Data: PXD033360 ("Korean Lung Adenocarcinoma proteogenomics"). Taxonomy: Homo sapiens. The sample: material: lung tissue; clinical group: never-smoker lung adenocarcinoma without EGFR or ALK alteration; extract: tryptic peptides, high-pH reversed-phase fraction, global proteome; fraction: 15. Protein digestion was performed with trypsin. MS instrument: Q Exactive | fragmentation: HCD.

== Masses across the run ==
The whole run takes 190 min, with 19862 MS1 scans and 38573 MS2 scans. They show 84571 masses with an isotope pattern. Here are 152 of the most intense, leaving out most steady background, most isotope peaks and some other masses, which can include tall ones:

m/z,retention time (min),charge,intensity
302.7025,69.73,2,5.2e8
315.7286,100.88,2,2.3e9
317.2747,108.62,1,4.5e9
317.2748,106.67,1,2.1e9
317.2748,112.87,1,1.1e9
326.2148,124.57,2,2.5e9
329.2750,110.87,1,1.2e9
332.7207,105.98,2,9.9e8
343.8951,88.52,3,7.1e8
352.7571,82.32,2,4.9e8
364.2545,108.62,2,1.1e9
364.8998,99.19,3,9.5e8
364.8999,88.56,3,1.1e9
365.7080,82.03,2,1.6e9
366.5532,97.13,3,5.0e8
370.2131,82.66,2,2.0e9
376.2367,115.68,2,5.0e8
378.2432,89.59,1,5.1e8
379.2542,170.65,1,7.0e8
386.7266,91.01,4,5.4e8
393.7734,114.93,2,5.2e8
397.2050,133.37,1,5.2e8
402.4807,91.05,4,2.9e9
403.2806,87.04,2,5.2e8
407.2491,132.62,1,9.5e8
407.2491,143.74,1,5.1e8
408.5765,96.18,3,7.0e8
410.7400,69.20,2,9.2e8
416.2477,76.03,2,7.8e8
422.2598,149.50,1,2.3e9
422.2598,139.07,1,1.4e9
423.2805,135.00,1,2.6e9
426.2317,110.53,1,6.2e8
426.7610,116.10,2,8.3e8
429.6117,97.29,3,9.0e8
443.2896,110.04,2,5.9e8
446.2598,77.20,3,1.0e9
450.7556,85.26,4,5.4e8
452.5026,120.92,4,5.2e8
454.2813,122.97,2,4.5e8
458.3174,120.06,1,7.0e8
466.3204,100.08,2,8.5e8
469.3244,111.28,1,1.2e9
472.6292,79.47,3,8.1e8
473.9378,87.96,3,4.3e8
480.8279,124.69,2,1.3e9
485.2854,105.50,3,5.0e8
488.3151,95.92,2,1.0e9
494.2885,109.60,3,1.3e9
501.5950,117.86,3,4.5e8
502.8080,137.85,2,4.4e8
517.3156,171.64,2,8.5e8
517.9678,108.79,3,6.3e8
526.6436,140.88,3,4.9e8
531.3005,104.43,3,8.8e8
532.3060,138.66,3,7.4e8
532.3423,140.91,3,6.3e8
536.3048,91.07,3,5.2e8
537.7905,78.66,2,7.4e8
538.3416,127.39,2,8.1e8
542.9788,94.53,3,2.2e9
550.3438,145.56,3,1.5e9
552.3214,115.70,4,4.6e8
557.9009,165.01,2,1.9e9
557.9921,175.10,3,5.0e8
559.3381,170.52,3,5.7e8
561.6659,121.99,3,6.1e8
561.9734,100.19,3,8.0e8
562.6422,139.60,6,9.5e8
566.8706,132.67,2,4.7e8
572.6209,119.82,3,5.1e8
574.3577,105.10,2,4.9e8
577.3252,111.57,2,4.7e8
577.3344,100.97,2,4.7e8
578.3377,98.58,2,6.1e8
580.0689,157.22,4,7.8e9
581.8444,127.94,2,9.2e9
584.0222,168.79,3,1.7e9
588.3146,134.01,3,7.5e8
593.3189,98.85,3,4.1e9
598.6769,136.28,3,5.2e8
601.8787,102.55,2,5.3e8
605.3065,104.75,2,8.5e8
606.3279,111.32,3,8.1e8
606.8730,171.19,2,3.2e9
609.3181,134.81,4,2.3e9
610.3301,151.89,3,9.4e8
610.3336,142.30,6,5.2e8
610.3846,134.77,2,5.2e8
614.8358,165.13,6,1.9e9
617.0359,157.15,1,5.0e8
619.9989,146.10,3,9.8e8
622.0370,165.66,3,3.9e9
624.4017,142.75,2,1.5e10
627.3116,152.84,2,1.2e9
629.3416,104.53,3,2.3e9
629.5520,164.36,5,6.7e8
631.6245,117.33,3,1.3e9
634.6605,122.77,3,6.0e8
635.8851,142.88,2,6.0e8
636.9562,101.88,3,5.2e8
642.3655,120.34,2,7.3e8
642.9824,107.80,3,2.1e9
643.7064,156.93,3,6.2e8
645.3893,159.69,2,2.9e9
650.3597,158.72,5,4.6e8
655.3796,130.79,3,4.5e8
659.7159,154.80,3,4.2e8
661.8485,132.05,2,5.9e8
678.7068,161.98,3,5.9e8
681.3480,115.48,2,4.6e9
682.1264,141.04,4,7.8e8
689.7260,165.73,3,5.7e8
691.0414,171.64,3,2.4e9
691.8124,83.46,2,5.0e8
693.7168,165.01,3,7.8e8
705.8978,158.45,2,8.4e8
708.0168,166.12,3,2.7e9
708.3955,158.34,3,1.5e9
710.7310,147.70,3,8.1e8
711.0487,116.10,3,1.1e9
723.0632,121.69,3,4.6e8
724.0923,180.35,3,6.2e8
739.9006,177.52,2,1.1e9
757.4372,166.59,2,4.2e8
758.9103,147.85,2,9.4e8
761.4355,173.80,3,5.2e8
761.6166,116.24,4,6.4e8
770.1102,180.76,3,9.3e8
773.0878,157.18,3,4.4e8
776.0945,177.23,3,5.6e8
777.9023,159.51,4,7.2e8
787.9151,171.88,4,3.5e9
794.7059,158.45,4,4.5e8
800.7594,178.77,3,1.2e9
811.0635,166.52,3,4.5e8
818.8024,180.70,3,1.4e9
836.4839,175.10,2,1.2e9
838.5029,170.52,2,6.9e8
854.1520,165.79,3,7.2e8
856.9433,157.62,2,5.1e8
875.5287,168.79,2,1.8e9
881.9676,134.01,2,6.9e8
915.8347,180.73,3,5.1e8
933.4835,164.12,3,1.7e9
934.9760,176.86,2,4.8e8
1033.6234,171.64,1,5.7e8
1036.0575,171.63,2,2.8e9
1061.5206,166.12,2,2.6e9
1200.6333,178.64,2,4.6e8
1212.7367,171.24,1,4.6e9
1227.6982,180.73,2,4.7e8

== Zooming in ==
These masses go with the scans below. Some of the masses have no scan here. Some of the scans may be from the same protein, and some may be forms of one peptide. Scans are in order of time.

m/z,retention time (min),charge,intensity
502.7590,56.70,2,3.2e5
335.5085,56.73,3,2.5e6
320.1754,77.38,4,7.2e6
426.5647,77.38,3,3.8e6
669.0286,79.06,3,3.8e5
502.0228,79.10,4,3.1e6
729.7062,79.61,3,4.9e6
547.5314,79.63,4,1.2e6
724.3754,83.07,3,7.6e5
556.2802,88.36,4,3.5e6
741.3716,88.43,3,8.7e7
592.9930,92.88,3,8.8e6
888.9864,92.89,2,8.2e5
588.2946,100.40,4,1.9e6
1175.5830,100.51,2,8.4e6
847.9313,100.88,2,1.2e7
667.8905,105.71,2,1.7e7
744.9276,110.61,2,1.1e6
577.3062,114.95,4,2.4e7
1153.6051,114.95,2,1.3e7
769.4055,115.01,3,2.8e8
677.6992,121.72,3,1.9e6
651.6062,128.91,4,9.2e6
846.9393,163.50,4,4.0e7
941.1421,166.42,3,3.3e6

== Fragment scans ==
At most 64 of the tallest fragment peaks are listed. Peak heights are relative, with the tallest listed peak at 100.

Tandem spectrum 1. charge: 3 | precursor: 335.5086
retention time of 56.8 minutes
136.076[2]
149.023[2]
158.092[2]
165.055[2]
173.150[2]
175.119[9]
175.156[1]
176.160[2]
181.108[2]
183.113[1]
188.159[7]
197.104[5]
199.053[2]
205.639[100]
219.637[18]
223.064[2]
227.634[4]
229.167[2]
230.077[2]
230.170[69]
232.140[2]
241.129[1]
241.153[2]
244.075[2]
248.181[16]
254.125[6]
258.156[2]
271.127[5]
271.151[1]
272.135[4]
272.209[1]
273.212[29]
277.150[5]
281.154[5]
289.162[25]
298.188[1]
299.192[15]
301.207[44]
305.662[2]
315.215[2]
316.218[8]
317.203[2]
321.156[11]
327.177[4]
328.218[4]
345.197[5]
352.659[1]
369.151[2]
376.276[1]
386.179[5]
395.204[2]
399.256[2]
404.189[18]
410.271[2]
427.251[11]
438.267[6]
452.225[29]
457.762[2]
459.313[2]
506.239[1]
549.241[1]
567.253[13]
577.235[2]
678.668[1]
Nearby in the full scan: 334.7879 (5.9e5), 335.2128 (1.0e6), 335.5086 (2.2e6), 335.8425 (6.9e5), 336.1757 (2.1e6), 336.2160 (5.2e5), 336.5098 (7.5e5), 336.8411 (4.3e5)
Putative IDs:
1. (+229.16)-AHDGGRY, 0.90
Fragment ions: 395.204: y3; 452.225: y4; 567.253: y5; 352.659: y6++; 301.207: b1; 438.267: b2; 219.637: b2++; 277.150: b3++; 305.662: b4++; 321.156: y2-NH3; 549.241: y5-H2O; 273.212: a1; 410.271: a2; 230.077: int(DGG); 271.151: int(GGR); 386.179: int(DGGR); 136.076: imm(Y); 230.170: whole tag

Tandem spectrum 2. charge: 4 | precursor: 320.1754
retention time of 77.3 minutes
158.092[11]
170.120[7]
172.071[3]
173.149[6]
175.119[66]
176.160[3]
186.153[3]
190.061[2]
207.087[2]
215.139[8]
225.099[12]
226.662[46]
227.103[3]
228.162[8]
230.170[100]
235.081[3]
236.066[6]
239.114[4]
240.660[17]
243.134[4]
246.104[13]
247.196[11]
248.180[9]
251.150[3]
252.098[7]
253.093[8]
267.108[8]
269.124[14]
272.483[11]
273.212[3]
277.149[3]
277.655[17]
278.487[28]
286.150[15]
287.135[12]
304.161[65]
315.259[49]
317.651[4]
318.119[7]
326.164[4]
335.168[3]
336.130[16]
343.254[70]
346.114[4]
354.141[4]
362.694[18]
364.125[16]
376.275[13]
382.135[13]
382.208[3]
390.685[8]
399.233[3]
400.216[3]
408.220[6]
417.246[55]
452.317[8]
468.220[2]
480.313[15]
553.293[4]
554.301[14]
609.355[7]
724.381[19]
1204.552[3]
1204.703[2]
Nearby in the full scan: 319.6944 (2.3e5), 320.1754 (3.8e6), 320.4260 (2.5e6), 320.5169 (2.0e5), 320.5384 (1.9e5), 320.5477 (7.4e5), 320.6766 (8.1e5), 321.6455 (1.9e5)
Putative IDs:
1. (+229.16)-LHEDHLER, 0.99
Fragment ions: 175.119: y1; 304.161: y2; 417.246: y3; 554.301: y4; 277.655: y4++; 335.168: y5++; 468.220: y7++; 343.254: b1; 480.313: b2; 240.660: b2++; 609.355: b3; 724.381: b4; 362.694: b4++; 158.092: y1-NH3; 286.150: y2-H2O; 287.135: y2-NH3; 399.233: y3-H2O; 400.216: y3-NH3; 326.164: y5-H2O++; 390.685: y6-H2O++; 315.259: a1; 452.317: a2; 215.139: int(LE-CO); 225.099: int(DH-CO); 239.114: int(HE-CO); 243.134: int(LE); 251.150: int(HL); 253.093: int(DH); 267.108: int(HE); 364.125: int(HED-H2O); 382.135: int(HED); 230.170: whole tag

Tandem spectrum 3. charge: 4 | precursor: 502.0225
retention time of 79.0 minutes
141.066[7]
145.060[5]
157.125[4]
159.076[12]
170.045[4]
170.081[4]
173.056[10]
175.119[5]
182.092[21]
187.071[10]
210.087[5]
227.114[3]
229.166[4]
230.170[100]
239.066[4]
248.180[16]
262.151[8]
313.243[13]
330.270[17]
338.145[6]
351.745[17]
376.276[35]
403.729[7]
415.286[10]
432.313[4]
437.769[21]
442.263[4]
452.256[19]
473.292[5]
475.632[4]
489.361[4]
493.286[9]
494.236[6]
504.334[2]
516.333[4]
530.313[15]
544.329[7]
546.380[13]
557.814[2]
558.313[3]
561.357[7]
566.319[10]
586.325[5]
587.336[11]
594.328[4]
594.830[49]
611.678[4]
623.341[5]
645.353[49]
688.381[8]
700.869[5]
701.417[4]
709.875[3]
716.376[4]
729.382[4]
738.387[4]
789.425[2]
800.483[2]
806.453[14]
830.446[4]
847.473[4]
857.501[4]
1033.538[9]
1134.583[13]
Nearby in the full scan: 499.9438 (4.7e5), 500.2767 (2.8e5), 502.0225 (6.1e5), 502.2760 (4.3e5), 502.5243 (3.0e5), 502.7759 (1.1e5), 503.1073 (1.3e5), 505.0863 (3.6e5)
Putative IDs:
1. GDK(+229.16)GETGEQGDRGIK(+229.16), 0.99
Fragment ions: 376.276: y1; 489.361: y2; 546.380: y3; 351.745: y4++; 437.769: y6++; 566.319: y8++; 594.830: y9++; 645.353: y10++; 709.875: y11++; 738.387: y12++; 611.678: y13+++; 173.056: b2; 530.313: b3; 587.336: b4; 716.376: b5; 800.483: y5-NH3; 857.501: y6-NH3; 493.286: y7-NH3++; 700.869: y11-H2O++; 729.382: y12-H2O++; 145.060: a2; 688.381: a5; 141.066: int(TG-H2O); 159.076: int(TG); 187.071: int(GE); 415.286: int(K(+229.16)G); 473.292: int(DK(+229.16)); 544.329: int(K(+229.16)GE); 230.170: whole tag

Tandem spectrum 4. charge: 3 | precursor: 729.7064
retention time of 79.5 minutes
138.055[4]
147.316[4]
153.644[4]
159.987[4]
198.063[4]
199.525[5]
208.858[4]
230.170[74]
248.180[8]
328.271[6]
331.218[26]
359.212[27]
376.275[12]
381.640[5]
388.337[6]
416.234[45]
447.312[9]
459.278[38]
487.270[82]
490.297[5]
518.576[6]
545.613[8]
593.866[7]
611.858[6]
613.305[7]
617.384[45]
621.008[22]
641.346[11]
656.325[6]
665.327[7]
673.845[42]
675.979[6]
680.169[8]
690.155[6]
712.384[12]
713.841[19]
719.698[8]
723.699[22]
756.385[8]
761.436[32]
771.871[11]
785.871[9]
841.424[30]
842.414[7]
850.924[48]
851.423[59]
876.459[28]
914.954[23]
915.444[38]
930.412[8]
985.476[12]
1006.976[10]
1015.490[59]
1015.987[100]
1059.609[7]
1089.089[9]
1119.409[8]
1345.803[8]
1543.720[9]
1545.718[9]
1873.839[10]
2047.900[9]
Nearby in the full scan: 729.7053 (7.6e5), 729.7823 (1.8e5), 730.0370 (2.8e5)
Putative IDs:
1. (+229.16)-EGAPGAEGSP(+15.99)GRDGSP(+15.99)GAK(+229.16), 0.70
Fragment ions: 376.275: y1; 447.312: y2; 617.384: y4; 761.436: y6; 876.459: y7; 673.845: y12++; 850.924: y16++; 914.954: y18++; 359.212: b1; 416.234: b2; 487.270: b3; 641.346: b5; 712.384: b6; 841.424: b7; 985.476: b9; 656.325: b12++; 713.841: b13++; 785.871: b15++; 665.327: y12-NH3++; 842.414: y16-NH3++; 331.218: a1; 459.278: a3; 723.699: p-H2O+++; 230.170: whole tag; 851.423: y16++ iso1

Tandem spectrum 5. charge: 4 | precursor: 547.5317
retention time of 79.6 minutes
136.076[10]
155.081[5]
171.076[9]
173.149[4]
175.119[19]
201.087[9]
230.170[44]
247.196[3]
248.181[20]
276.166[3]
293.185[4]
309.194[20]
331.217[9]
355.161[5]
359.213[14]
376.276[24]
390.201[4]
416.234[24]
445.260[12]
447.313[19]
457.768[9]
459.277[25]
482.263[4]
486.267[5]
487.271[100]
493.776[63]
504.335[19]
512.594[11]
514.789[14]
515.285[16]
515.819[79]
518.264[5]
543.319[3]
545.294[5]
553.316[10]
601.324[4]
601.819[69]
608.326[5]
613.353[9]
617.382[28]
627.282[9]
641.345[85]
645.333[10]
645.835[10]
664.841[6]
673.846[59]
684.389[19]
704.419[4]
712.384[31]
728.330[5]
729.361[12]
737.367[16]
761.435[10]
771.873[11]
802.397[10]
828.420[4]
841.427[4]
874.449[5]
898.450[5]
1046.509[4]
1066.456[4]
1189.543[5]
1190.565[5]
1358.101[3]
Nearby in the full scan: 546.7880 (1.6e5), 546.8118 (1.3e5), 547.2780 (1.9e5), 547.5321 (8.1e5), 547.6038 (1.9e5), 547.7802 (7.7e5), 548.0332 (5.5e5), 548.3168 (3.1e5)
Putative IDs:
1. (+229.16)-EGAPGAEGSP(+15.99)GRDGSP(+15.99)GAK(+229.16), 0.90
Fragment ions: 376.276: y1; 447.313: y2; 504.335: y3; 617.382: y4; 309.194: y4++; 704.419: y5; 761.435: y6; 545.294: y9++; 601.819: y10++; 645.333: y11++; 673.846: y12++; 802.397: y15++; 359.213: b1; 416.234: b2; 487.271: b3; 641.345: b5; 712.384: b6; 841.427: b7; 898.450: b8; 664.841: y12-H2O++; 729.361: y13-H2O++; 331.217: a1; 459.277: a3; 613.353: a5; 684.389: a6; 155.081: int(PG); 171.076: int(P(+15.99)G); 201.087: int(AE); 355.161: int(PGAE); 230.170: whole tag; 645.835: y11++ iso1

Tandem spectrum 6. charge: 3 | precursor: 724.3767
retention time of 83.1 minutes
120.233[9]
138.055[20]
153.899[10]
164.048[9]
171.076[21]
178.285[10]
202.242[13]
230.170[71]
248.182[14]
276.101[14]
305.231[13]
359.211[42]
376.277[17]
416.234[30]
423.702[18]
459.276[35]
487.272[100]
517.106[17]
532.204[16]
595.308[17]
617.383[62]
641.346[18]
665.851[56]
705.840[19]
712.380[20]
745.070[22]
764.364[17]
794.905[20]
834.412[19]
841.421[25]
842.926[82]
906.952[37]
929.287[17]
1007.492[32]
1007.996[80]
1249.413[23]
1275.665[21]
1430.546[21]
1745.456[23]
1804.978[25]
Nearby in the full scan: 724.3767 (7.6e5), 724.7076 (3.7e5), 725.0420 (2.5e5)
Against scan 5, this peptide measures about 15.99 Da lighter. Shared peaks include that scan's b1, b2, b3, b5, b6, b7, y1 and y4. Moved by the same mass, divided by the ion's charge: scan 5's y12++ to 665.851.
Putative IDs:
1. (+229.16)-EGAPGAEGSPGRDGSP(+15.99)GAK(+229.16), 0.70
Fragment ions: 376.277: y1; 617.383: y4; 665.851: y12++; 842.926: y16++; 906.952: y18++; 359.211: b1; 416.234: b2; 487.272: b3; 641.346: b5; 712.380: b6; 841.421: b7; 705.840: b13++; 834.412: y16-NH3++; 459.276: a3; 171.076: int(P(+15.99)G); 230.170: whole tag

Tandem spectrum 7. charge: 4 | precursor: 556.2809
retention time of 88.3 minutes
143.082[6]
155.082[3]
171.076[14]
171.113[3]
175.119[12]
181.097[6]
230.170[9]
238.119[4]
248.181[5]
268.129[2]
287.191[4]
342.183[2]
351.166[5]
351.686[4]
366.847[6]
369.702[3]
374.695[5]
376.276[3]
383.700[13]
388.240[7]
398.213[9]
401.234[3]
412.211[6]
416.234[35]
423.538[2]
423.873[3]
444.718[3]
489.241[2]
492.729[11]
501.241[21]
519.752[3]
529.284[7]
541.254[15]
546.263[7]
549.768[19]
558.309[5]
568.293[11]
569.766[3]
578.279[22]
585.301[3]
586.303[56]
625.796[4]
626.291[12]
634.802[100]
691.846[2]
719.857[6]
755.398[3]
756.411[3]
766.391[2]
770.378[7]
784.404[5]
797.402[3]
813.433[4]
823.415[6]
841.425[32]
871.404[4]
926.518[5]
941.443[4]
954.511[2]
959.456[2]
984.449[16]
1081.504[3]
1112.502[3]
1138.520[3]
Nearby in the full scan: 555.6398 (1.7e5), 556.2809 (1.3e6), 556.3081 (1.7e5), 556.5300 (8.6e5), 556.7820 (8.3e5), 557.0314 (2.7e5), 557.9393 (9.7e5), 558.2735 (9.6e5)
Putative IDs:
1. (+229.16)-GEP(+15.99)GPTGLP(+15.99)GPP(+15.99)GERGGP(+15.99)GSR, 0.75
Fragment ions: 175.119: y1; 489.241: y5; 546.263: y6; 351.686: y7++; 444.718: y9++; 501.241: y10++; 549.768: y11++; 366.847: y11+++; 578.279: y12++; 634.802: y13++; 423.538: y13+++; 719.857: y15++; 770.378: y16++; 287.191: b1; 416.234: b2; 529.284: b3; 586.303: b4; 784.404: b6; 841.425: b7; 954.511: b8; 871.404: y9-NH3; 984.449: y10-NH3; 492.729: y10-NH3++; 1081.504: y11-NH3; 541.254: y11-NH3++; 1138.520: y12-NH3; 569.766: y12-NH3++; 625.796: y13-H2O++; 626.291: y13-NH3++; 959.456: y20-H2O++; 568.293: b4-H2O; 766.391: b6-H2O; 823.415: b7-H2O; 388.240: a2; 558.309: a4; 756.411: a6; 813.433: a7; 926.518: a8; 143.082: int(P(+15.99)G-CO); 155.082: int(GP); 171.076: int(P(+15.99)G); 171.113: int(GL); 268.129: int(P(+15.99)GP); 230.170: whole tag; 423.873: y13+++ iso1

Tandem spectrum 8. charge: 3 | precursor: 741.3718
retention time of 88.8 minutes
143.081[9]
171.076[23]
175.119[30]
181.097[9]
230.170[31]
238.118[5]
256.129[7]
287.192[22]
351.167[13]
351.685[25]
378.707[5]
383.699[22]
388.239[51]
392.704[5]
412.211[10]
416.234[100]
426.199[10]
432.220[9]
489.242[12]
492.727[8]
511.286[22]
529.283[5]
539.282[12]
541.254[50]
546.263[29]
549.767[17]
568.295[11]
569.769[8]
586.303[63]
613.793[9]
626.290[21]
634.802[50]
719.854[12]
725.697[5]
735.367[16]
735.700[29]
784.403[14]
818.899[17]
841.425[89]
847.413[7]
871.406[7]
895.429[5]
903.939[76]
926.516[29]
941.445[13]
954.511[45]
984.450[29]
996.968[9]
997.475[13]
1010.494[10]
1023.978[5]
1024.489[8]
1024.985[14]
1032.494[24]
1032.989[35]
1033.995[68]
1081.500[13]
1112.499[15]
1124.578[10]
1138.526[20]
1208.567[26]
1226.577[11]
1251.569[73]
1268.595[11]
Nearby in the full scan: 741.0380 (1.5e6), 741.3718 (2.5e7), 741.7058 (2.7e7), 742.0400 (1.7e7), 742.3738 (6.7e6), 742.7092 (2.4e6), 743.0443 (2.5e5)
Putative IDs:
1. (+229.16)-GEP(+15.99)GPTGLP(+15.99)GPP(+15.99)GERGGP(+15.99)GSR, 0.75
Fragment ions: 175.119: y1; 432.220: y4; 489.242: y5; 546.263: y6; 351.685: y7++; 549.767: y11++; 1268.595: y13; 634.802: y13++; 719.854: y15++; 818.899: y17++; 847.413: y18++; 903.939: y19++; 287.192: b1; 416.234: b2; 529.283: b3; 586.303: b4; 784.403: b6; 841.425: b7; 954.511: b8; 1124.578: b10; 1024.489: b20++; 871.406: y9-NH3; 984.450: y10-NH3; 492.727: y10-NH3++; 1081.500: y11-NH3; 541.254: y11-NH3++; 1138.526: y12-NH3; 569.769: y12-NH3++; 1251.569: y13-NH3; 626.290: y13-NH3++; 895.429: y19-NH3++; 568.295: b4-H2O; 388.239: a2; 926.516: a8; 735.367: p-H2O+++; 735.700: p-NH3+++; 143.081: int(P(+15.99)G-CO); 171.076: int(P(+15.99)G); 238.118: int(GPT-H2O); 256.129: int(GPT); 426.199: int(P(+15.99)GPTG); 539.282: int(P(+15.99)GPTGL); 230.170: whole tag; 1024.985: b20++ iso1

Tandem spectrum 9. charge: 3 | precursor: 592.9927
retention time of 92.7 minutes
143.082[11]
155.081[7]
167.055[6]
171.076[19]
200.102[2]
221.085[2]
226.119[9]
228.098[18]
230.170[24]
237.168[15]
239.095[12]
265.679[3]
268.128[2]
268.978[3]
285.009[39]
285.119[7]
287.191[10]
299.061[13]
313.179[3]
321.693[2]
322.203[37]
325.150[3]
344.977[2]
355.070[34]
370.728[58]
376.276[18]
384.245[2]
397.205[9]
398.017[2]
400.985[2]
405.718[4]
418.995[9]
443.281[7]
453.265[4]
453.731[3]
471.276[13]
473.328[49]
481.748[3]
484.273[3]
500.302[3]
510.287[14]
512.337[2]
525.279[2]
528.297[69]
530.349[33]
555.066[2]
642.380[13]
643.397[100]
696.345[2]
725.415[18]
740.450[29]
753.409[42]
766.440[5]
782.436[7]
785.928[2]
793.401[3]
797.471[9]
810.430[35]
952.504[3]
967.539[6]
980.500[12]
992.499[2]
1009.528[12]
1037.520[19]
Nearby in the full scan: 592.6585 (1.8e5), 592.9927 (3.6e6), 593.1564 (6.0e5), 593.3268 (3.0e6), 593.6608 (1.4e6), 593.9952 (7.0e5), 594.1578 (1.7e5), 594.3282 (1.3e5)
Putative IDs:
1. (+229.16)-GPSGPQGP(+15.99)GGPP(+15.99)GPK(+229.16), 0.75
Fragment ions: 376.276: y1; 473.328: y2; 237.168: y2++; 530.349: y3; 265.679: y3++; 643.397: y4; 322.203: y4++; 740.450: y5; 370.728: y5++; 797.471: y6; 967.539: y8; 484.273: y8++; 287.191: b1; 384.245: b2; 471.276: b3; 528.297: b4; 753.409: b6; 810.430: b7; 980.500: b9; 1037.520: b10; 512.337: y3-H2O; 453.265: b3-H2O; 510.287: b4-H2O; 793.401: b7-NH3; 443.281: a3; 500.302: a4; 725.415: a6; 782.436: a7; 952.504: a9; 1009.528: a10; 143.082: int(GP(+15.99)-CO); 155.081: int(GP); 171.076: int(GP(+15.99)); 226.119: int(PQ); 228.098: int(GP(+15.99)G); 268.128: int(GPP(+15.99)); 285.119: int(GP(+15.99)GG); 325.150: int(P(+15.99)GGP); 230.170: whole tag

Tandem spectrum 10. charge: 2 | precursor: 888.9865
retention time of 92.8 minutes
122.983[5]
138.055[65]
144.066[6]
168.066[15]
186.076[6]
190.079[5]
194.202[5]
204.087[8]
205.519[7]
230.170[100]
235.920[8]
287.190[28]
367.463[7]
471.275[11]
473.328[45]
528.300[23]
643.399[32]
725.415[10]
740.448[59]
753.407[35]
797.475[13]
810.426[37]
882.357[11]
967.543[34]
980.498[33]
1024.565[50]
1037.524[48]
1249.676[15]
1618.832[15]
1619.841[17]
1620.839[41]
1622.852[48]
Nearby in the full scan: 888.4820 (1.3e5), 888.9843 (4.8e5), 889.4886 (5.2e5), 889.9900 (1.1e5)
Putative IDs:
1. (+229.16)-GPSGPQGP(+15.99)GGPP(+15.99)GPK(+229.16), 0.75
Fragment ions: 473.328: y2; 643.399: y4; 740.448: y5; 797.475: y6; 967.543: y8; 1024.565: y9; 1249.676: y11; 287.190: b1; 471.275: b3; 528.300: b4; 753.407: b6; 810.426: b7; 980.498: b9; 1037.524: b10; 725.415: a6; 230.170: whole tag

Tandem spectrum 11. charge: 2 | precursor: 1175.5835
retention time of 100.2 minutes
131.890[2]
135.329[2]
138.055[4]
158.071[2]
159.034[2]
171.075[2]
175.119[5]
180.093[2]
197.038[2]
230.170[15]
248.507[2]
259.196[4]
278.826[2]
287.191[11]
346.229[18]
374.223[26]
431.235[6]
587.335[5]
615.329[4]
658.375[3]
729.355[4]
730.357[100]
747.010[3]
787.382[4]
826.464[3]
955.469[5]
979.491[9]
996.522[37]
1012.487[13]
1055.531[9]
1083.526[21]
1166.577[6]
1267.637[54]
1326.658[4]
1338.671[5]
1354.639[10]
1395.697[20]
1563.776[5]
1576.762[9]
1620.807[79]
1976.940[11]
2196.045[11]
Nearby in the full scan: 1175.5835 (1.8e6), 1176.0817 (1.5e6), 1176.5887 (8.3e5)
Putative IDs:
1. (+229.16)-GSP(+15.99)GADGPAGAP(+15.99)GTP(+15.99)GPQGIAGQR, 0.70
Fragment ions: 175.119: y1; 431.235: y4; 996.522: y10; 1267.637: y13; 1338.671: y14; 1395.697: y15; 1563.776: y17; 1620.807: y18; 1976.940: y22; 287.191: b1; 374.223: b2; 615.329: b5; 730.357: b6; 787.382: b7; 955.469: b9; 1012.487: b10; 1083.526: b11; 1354.639: b14; 979.491: y10-NH3; 259.196: a1; 346.229: a2; 587.335: a5; 1055.531: a11; 1166.577: p-H2O++; 171.075: int(P(+15.99)G); 230.170: whole tag

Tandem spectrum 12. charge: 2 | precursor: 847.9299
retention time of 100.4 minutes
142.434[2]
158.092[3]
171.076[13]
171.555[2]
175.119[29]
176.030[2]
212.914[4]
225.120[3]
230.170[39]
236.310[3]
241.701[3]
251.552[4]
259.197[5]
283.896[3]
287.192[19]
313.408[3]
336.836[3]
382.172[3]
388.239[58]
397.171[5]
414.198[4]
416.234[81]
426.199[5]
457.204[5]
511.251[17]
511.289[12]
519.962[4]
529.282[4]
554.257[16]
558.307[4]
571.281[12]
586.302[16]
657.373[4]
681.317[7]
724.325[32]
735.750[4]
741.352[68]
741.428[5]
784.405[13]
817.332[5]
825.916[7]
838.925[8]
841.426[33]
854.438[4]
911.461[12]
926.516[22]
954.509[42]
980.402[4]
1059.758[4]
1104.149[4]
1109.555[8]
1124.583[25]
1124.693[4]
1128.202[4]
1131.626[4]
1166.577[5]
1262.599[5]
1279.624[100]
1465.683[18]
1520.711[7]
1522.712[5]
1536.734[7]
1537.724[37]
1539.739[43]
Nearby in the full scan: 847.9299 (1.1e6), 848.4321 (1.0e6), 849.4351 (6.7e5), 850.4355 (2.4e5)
Putative IDs:
1. (+229.16)-GEP(+15.99)GPTGLP(+15.99)GPP(+15.99)GER, 0.75
Fragment ions: 175.119: y1; 571.281: y5; 741.352: y7; 854.438: y8; 911.461: y9; 1109.555: y11; 1166.577: y12; 1279.624: y13; 287.192: b1; 416.234: b2; 529.282: b3; 586.302: b4; 784.405: b6; 841.426: b7; 954.509: b8; 1124.583: b10; 158.092: y1-NH3; 457.204: y4-NH3; 554.257: y5-NH3; 724.325: y7-NH3; 1262.599: y13-NH3; 259.197: a1; 388.239: a2; 558.307: a4; 926.516: a8; 838.925: p-H2O++; 171.076: int(P(+15.99)G); 397.171: int(EP(+15.99)GP); 426.199: int(P(+15.99)GPTG); 230.170: whole tag

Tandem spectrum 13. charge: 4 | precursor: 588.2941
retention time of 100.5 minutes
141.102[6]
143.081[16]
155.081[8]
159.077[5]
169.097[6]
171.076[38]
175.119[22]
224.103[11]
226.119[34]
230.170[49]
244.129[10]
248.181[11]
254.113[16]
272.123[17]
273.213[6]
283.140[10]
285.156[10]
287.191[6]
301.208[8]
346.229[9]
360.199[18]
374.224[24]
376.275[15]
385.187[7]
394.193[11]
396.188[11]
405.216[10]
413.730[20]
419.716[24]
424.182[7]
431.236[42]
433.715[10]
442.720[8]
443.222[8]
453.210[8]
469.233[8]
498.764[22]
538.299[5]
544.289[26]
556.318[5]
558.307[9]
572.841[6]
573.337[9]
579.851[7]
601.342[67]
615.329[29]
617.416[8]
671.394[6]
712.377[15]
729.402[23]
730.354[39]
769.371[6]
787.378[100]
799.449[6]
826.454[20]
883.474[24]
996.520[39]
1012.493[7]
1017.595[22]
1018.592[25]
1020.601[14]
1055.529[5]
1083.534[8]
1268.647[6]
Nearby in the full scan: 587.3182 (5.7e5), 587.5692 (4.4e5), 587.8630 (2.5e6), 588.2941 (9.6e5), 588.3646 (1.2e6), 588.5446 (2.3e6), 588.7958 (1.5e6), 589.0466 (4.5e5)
Putative IDs:
1. (+229.16)-GSP(+15.99)GADGPAGAP(+15.99)GTP(+15.99)GPQGIAGQR, 0.75
Fragment ions: 175.119: y1; 360.199: y3; 431.236: y4; 601.342: y6; 729.402: y7; 826.454: y8; 413.730: y8++; 883.474: y9; 996.520: y10; 498.764: y10++; 287.191: b1; 374.224: b2; 544.289: b4; 615.329: b5; 730.354: b6; 787.378: b7; 1012.493: b10; 1083.534: b11; 712.377: y7-NH3; 405.216: y8-NH3++; 769.371: b7-H2O; 346.229: a2; 1055.529: a11; 141.102: int(PA-CO); 143.081: int(P(+15.99)G-CO); 155.081: int(GP); 159.077: int(GT); 169.097: int(PA); 171.076: int(P(+15.99)G); 226.119: int(PQ); 254.113: int(P(+15.99)GT-H2O); 272.123: int(P(+15.99)GT); 283.140: int(GPQ); 396.188: int(P(+15.99)GPQ); 453.210: int(P(+15.99)GPQG); 230.170: whole tag

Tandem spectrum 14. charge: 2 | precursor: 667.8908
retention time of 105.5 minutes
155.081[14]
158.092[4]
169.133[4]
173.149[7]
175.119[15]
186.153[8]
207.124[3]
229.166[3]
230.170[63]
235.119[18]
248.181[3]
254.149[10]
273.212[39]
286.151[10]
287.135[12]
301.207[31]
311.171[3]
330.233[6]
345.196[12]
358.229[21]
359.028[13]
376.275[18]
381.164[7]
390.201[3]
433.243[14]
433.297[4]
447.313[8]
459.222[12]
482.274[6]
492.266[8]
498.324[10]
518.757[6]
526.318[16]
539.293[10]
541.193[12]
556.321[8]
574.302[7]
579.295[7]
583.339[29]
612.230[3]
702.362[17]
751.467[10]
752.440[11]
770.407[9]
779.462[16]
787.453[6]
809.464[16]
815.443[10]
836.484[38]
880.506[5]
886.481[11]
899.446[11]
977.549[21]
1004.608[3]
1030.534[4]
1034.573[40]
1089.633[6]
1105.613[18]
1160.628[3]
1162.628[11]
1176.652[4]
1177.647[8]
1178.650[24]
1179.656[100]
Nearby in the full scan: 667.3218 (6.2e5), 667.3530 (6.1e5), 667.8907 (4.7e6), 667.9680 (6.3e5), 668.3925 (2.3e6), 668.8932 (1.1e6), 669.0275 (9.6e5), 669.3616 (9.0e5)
Putative IDs:
1. (+229.16)-AGPAGPVGPVGAR, 0.99
Fragment ions: 175.119: y1; 556.321: y6; 752.440: y8; 809.464: y9; 880.506: y10; 977.549: y11; 1034.573: y12; 301.207: b1; 358.229: b2; 526.318: b4; 583.339: b5; 779.462: b7; 836.484: b8; 1089.633: b11; 158.092: y1-NH3; 286.151: y3-NH3; 482.274: y5-NH3; 539.293: y6-NH3; 273.212: a1; 330.233: a2; 498.324: a4; 751.467: a7; 254.149: int(GPV); 311.171: int(GPVG); 230.170: whole tag

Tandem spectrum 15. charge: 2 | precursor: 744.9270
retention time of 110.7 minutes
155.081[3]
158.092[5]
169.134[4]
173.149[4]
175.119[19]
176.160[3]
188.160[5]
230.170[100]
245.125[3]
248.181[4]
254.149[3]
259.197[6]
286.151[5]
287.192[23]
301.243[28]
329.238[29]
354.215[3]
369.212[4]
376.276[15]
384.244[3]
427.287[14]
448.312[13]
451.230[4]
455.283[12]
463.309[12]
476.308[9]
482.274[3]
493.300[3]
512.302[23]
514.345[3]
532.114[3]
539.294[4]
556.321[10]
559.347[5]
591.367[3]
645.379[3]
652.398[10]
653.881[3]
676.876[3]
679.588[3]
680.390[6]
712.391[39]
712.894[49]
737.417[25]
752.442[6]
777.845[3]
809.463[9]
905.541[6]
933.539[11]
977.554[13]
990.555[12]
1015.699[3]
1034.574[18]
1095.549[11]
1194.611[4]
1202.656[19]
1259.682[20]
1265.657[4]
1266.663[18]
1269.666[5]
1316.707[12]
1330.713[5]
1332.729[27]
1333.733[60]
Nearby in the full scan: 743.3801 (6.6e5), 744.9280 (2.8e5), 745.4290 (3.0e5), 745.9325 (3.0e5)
Relative to scan 14, the neutral mass is about 154.07 Da heavier. The peaks in common include scan 14's y1, y6, y8, y9, y11 and y12. Shifted by that mass: that scan's b1 to 455.283 (b3 here), b2 to 512.302 (b4 here), b4 to 680.390 (b6 here), b5 to 737.417 (b7 here), b7 to 933.539 (b9 here).
Putative IDs:
1. (+229.16)-GPAGPAGPVGPVGAR, 0.99
Fragment ions: 175.119: y1; 556.321: y6; 752.442: y8; 809.463: y9; 977.554: y11; 1034.574: y12; 1202.656: y14; 287.192: b1; 384.244: b2; 455.283: b3; 512.302: b4; 680.390: b6; 737.417: b7; 933.539: b9; 990.555: b10; 158.092: y1-NH3; 286.151: y3-NH3; 482.274: y5-NH3; 539.294: y6-NH3; 259.197: a1; 427.287: a3; 652.398: a6; 905.541: a9; 254.149: int(GPV); 451.230: int(PAGPAG); 230.170: whole tag

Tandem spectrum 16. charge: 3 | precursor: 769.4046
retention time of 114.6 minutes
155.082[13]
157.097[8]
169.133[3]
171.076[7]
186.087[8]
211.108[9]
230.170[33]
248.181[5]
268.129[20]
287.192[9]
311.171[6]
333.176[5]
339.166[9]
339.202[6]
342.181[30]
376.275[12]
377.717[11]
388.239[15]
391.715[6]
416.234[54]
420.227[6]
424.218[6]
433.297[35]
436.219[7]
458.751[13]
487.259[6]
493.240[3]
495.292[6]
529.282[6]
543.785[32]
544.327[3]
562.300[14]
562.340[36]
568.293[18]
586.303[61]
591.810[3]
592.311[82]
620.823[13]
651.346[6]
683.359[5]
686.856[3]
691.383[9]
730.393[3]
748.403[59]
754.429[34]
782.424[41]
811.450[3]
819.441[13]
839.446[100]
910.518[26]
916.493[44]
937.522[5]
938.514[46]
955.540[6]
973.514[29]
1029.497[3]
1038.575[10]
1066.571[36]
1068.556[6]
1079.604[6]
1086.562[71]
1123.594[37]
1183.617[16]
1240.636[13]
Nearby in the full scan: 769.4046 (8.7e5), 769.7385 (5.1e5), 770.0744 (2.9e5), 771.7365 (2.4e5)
Putative IDs:
1. (+229.16)-GEP(+15.99)GPVGVQGPP(+15.99)GPAGEEGK(+229.16), 0.90
Fragment ions: 376.275: y1; 433.297: y2; 562.340: y3; 691.383: y4; 748.403: y5; 819.441: y6; 916.493: y7; 458.751: y7++; 973.514: y8; 487.259: y8++; 1086.562: y9; 543.785: y9++; 1183.617: y10; 592.311: y10++; 1240.636: y11; 620.823: y11++; 287.192: b1; 416.234: b2; 529.282: b3; 586.303: b4; 683.359: b5; 782.424: b6; 839.446: b7; 938.514: b8; 1066.571: b9; 1123.594: b10; 544.327: y3-H2O; 730.393: y5-H2O; 1068.556: y9-H2O; 568.293: b4-H2O; 388.239: a2; 754.429: a6; 811.450: a7; 910.518: a8; 1038.575: a9; 155.082: int(GP); 157.097: int(VG); 171.076: int(P(+15.99)G); 186.087: int(QG); 211.108: int(PP(+15.99)); 268.129: int(P(+15.99)GP); 311.171: int(GPVG); 339.166: int(P(+15.99)GPA); 424.218: int(P(+15.99)GPVG); 436.219: int(PP(+15.99)GPA); 493.240: int(PP(+15.99)GPAG); 230.170: whole tag

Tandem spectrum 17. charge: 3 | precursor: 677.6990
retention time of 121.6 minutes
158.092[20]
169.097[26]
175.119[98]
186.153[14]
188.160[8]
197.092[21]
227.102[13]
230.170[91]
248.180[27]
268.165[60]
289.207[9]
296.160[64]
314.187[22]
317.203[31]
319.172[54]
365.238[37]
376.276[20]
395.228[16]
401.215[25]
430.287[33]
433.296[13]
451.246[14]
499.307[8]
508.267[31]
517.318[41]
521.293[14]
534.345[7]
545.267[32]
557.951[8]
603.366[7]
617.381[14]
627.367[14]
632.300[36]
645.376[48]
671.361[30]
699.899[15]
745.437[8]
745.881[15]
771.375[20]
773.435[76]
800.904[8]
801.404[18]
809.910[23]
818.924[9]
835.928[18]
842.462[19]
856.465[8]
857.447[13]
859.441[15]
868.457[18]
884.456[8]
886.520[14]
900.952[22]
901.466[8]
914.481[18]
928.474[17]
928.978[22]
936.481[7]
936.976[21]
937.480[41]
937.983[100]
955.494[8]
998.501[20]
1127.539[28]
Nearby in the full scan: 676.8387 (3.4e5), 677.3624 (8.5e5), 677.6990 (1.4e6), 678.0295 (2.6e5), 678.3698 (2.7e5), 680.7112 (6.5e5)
Putative IDs:
1. (+229.16)-SLSQQIENIRSPEGSR at M+1, 0.99
Fragment ions: 175.119: y1; 319.172: y3; 545.267: y5; 632.300: y6; 451.246: y8++; 508.267: y9++; 800.904: y14++; 857.447: y15++; 317.203: b1; 430.287: b2; 517.318: b3; 645.376: b4; 773.435: b5; 886.520: b6; 699.899: b10++; 856.465: b13++; 158.092: y1-NH3; 771.375: y7-NH3; 884.456: y8-NH3; 998.501: y9-NH3; 1127.539: y10-NH3; 499.307: b3-H2O; 627.367: b4-H2O; 289.207: a1; 617.381: a4; 745.437: a5; 671.361: p-H2O+++; 227.102: int(PE); 230.170: whole tag; 801.404: y14++ iso1

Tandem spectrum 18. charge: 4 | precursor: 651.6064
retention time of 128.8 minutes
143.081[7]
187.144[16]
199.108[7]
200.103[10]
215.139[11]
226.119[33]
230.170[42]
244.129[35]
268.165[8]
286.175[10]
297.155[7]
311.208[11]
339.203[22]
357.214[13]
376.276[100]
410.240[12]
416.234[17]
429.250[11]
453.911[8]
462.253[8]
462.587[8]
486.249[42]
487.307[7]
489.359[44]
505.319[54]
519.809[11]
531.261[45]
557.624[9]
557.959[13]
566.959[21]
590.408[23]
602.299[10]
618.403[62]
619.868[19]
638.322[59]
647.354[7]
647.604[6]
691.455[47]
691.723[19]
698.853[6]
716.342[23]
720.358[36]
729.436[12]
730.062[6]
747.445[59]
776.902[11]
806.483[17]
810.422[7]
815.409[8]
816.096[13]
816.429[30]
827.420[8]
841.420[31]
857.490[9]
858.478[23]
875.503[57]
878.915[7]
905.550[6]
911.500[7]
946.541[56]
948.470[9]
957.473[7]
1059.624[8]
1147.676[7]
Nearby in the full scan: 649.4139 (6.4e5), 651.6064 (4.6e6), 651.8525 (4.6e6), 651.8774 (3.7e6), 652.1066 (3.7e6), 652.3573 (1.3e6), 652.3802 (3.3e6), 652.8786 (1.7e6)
Putative IDs:
1. (+229.16)-ADDANVVRDRDLEVDTTLK(+229.16), 0.99
Fragment ions: 376.276: y1; 489.359: y2; 590.408: y3; 691.455: y4; 806.483: y5; 905.550: y6; 1147.676: y8; 691.723: y16+++; 730.062: y17+++; 416.234: b2; 531.261: b3; 602.299: b4; 716.342: b5; 815.409: b6; 486.249: b11+++; 566.959: b13+++; 638.322: b15+++; 720.358: b11-NH3++; 776.902: b12-NH3++; 841.420: b13-NH3++; 948.470: b15-NH3++; 647.354: p-NH3++++; 187.144: int(TL-CO); 215.139: int(TL); 230.170: whole tag; 647.604: p-NH3++++ iso1

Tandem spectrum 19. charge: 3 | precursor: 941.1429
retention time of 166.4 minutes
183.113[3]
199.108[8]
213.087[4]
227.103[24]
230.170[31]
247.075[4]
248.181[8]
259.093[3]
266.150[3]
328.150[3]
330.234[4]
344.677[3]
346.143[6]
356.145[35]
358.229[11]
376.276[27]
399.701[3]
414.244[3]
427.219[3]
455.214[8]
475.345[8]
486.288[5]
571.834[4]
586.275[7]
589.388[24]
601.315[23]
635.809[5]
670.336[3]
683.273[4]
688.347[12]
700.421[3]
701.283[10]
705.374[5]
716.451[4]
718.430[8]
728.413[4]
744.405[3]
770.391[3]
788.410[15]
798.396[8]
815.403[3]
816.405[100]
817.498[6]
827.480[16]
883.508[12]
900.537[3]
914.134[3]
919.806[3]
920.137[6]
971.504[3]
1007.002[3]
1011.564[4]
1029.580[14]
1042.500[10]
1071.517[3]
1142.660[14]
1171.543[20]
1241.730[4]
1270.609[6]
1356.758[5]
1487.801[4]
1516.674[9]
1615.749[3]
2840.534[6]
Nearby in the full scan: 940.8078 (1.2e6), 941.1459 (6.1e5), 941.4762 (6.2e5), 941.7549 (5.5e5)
Putative IDs:
1. (+229.16)-QQDSQPEEVMDVLEM(+15.99)VENVK(+229.16), 0.90
Fragment ions: 376.276: y1; 475.345: y2; 589.388: y3; 718.430: y4; 817.498: y5; 358.229: b1; 486.288: b2; 601.315: b3; 688.347: b4; 816.405: b5; 1042.500: b7; 1171.543: b8; 1270.609: b9; 1516.674: b11; 1615.749: b12; 700.421: y4-H2O; 900.537: y6-CH4SO; 1029.580: y7-CH4SO; 1142.660: y8-CH4SO; 1241.730: y9-CH4SO; 1356.758: y10-CH4SO; 1487.801: y11-CH4SO; 670.336: b4-H2O; 798.396: b5-H2O; 330.234: a1; 788.410: a5; 919.806: p-CH4SO+++; 199.108: int(PE-CO); 227.103: int(PE); 247.075: int(MD); 259.093: int(EE); 346.143: int(VMD); 356.145: int(PEE); 455.214: int(PEEV); 701.283: int(PEEVMD); 230.170: whole tag; 920.137: p-CH4SO+++ iso1

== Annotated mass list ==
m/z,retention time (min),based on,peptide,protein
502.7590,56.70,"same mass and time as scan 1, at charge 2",(+229.16)-AHDGGRY,COL1A1
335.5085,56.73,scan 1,(+229.16)-AHDGGRY,COL1A1
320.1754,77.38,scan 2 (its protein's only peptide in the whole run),(+229.16)-LHEDHLER,EXOSC4 (rests on one peptide)
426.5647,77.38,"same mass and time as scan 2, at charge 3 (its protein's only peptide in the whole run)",(+229.16)-LHEDHLER,EXOSC4 (rests on one peptide)
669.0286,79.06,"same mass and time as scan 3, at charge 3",GDK(+229.16)GETGEQGDRGIK(+229.16),COL1A1
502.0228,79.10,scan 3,GDK(+229.16)GETGEQGDRGIK(+229.16),COL1A1
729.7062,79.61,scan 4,(+229.16)-EGAPGAEGSP(+15.99)GRDGSP(+15.99)GAK(+229.16) (uncertain),"COL1A1, if the peptide is right"
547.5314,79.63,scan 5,(+229.16)-EGAPGAEGSP(+15.99)GRDGSP(+15.99)GAK(+229.16),COL1A1
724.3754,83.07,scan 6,(+229.16)-EGAPGAEGSPGRDGSP(+15.99)GAK(+229.16) (uncertain),"COL1A1, if the peptide is right"
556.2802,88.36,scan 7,(+229.16)-GEP(+15.99)GPTGLP(+15.99)GPP(+15.99)GERGGP(+15.99)GSR (uncertain),"COL1A1, if the peptide is right"
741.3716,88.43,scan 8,(+229.16)-GEP(+15.99)GPTGLP(+15.99)GPP(+15.99)GERGGP(+15.99)GSR (uncertain),"COL1A1, if the peptide is right"
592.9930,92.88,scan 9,(+229.16)-GPSGPQGP(+15.99)GGPP(+15.99)GPK(+229.16) (uncertain),"COL1A1, if the peptide is right"
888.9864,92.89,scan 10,(+229.16)-GPSGPQGP(+15.99)GGPP(+15.99)GPK(+229.16) (uncertain),"COL1A1, if the peptide is right"
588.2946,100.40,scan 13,(+229.16)-GSP(+15.99)GADGPAGAP(+15.99)GTP(+15.99)GPQGIAGQR (uncertain),"COL1A1, if the peptide is right"
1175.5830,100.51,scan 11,(+229.16)-GSP(+15.99)GADGPAGAP(+15.99)GTP(+15.99)GPQGIAGQR (uncertain),"COL1A1, if the peptide is right"
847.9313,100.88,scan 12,(+229.16)-GEP(+15.99)GPTGLP(+15.99)GPP(+15.99)GER (uncertain),"COL1A1, if the peptide is right"
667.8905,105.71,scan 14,(+229.16)-AGPAGPVGPVGAR,COL1A1
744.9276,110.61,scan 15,(+229.16)-GPAGPAGPVGPVGAR,COL1A1
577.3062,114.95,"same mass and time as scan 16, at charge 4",(+229.16)-GEP(+15.99)GPVGVQGPP(+15.99)GPAGEEGK(+229.16),COL1A1
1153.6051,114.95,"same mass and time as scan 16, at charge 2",(+229.16)-GEP(+15.99)GPVGVQGPP(+15.99)GPAGEEGK(+229.16),COL1A1
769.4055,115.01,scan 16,(+229.16)-GEP(+15.99)GPVGVQGPP(+15.99)GPAGEEGK(+229.16),COL1A1
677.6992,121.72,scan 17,(+229.16)-SLSQQIENIRSPEGSR at M+1,COL1A1
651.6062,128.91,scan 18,(+229.16)-ADDANVVRDRDLEVDTTLK(+229.16),COL1A1
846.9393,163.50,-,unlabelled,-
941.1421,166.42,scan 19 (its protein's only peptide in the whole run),(+229.16)-QQDSQPEEVMDVLEM(+15.99)VENVK(+229.16),PNN (rests on one peptide)

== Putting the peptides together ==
- Scans 1, 3, 5, 14, 15, 16, 17 and 18: 8 peptides of Collagen alpha-1(I) chain (COL1A1, P02452). These scans cover residues 449-468, 1015-1033, 1070-1084, 1094-1108, 1209-1215 and 1218-1252 of its 1464 residues. Scans 4, 6, 7, 8, 9, 10, 11, 12 and 13 may belong here too.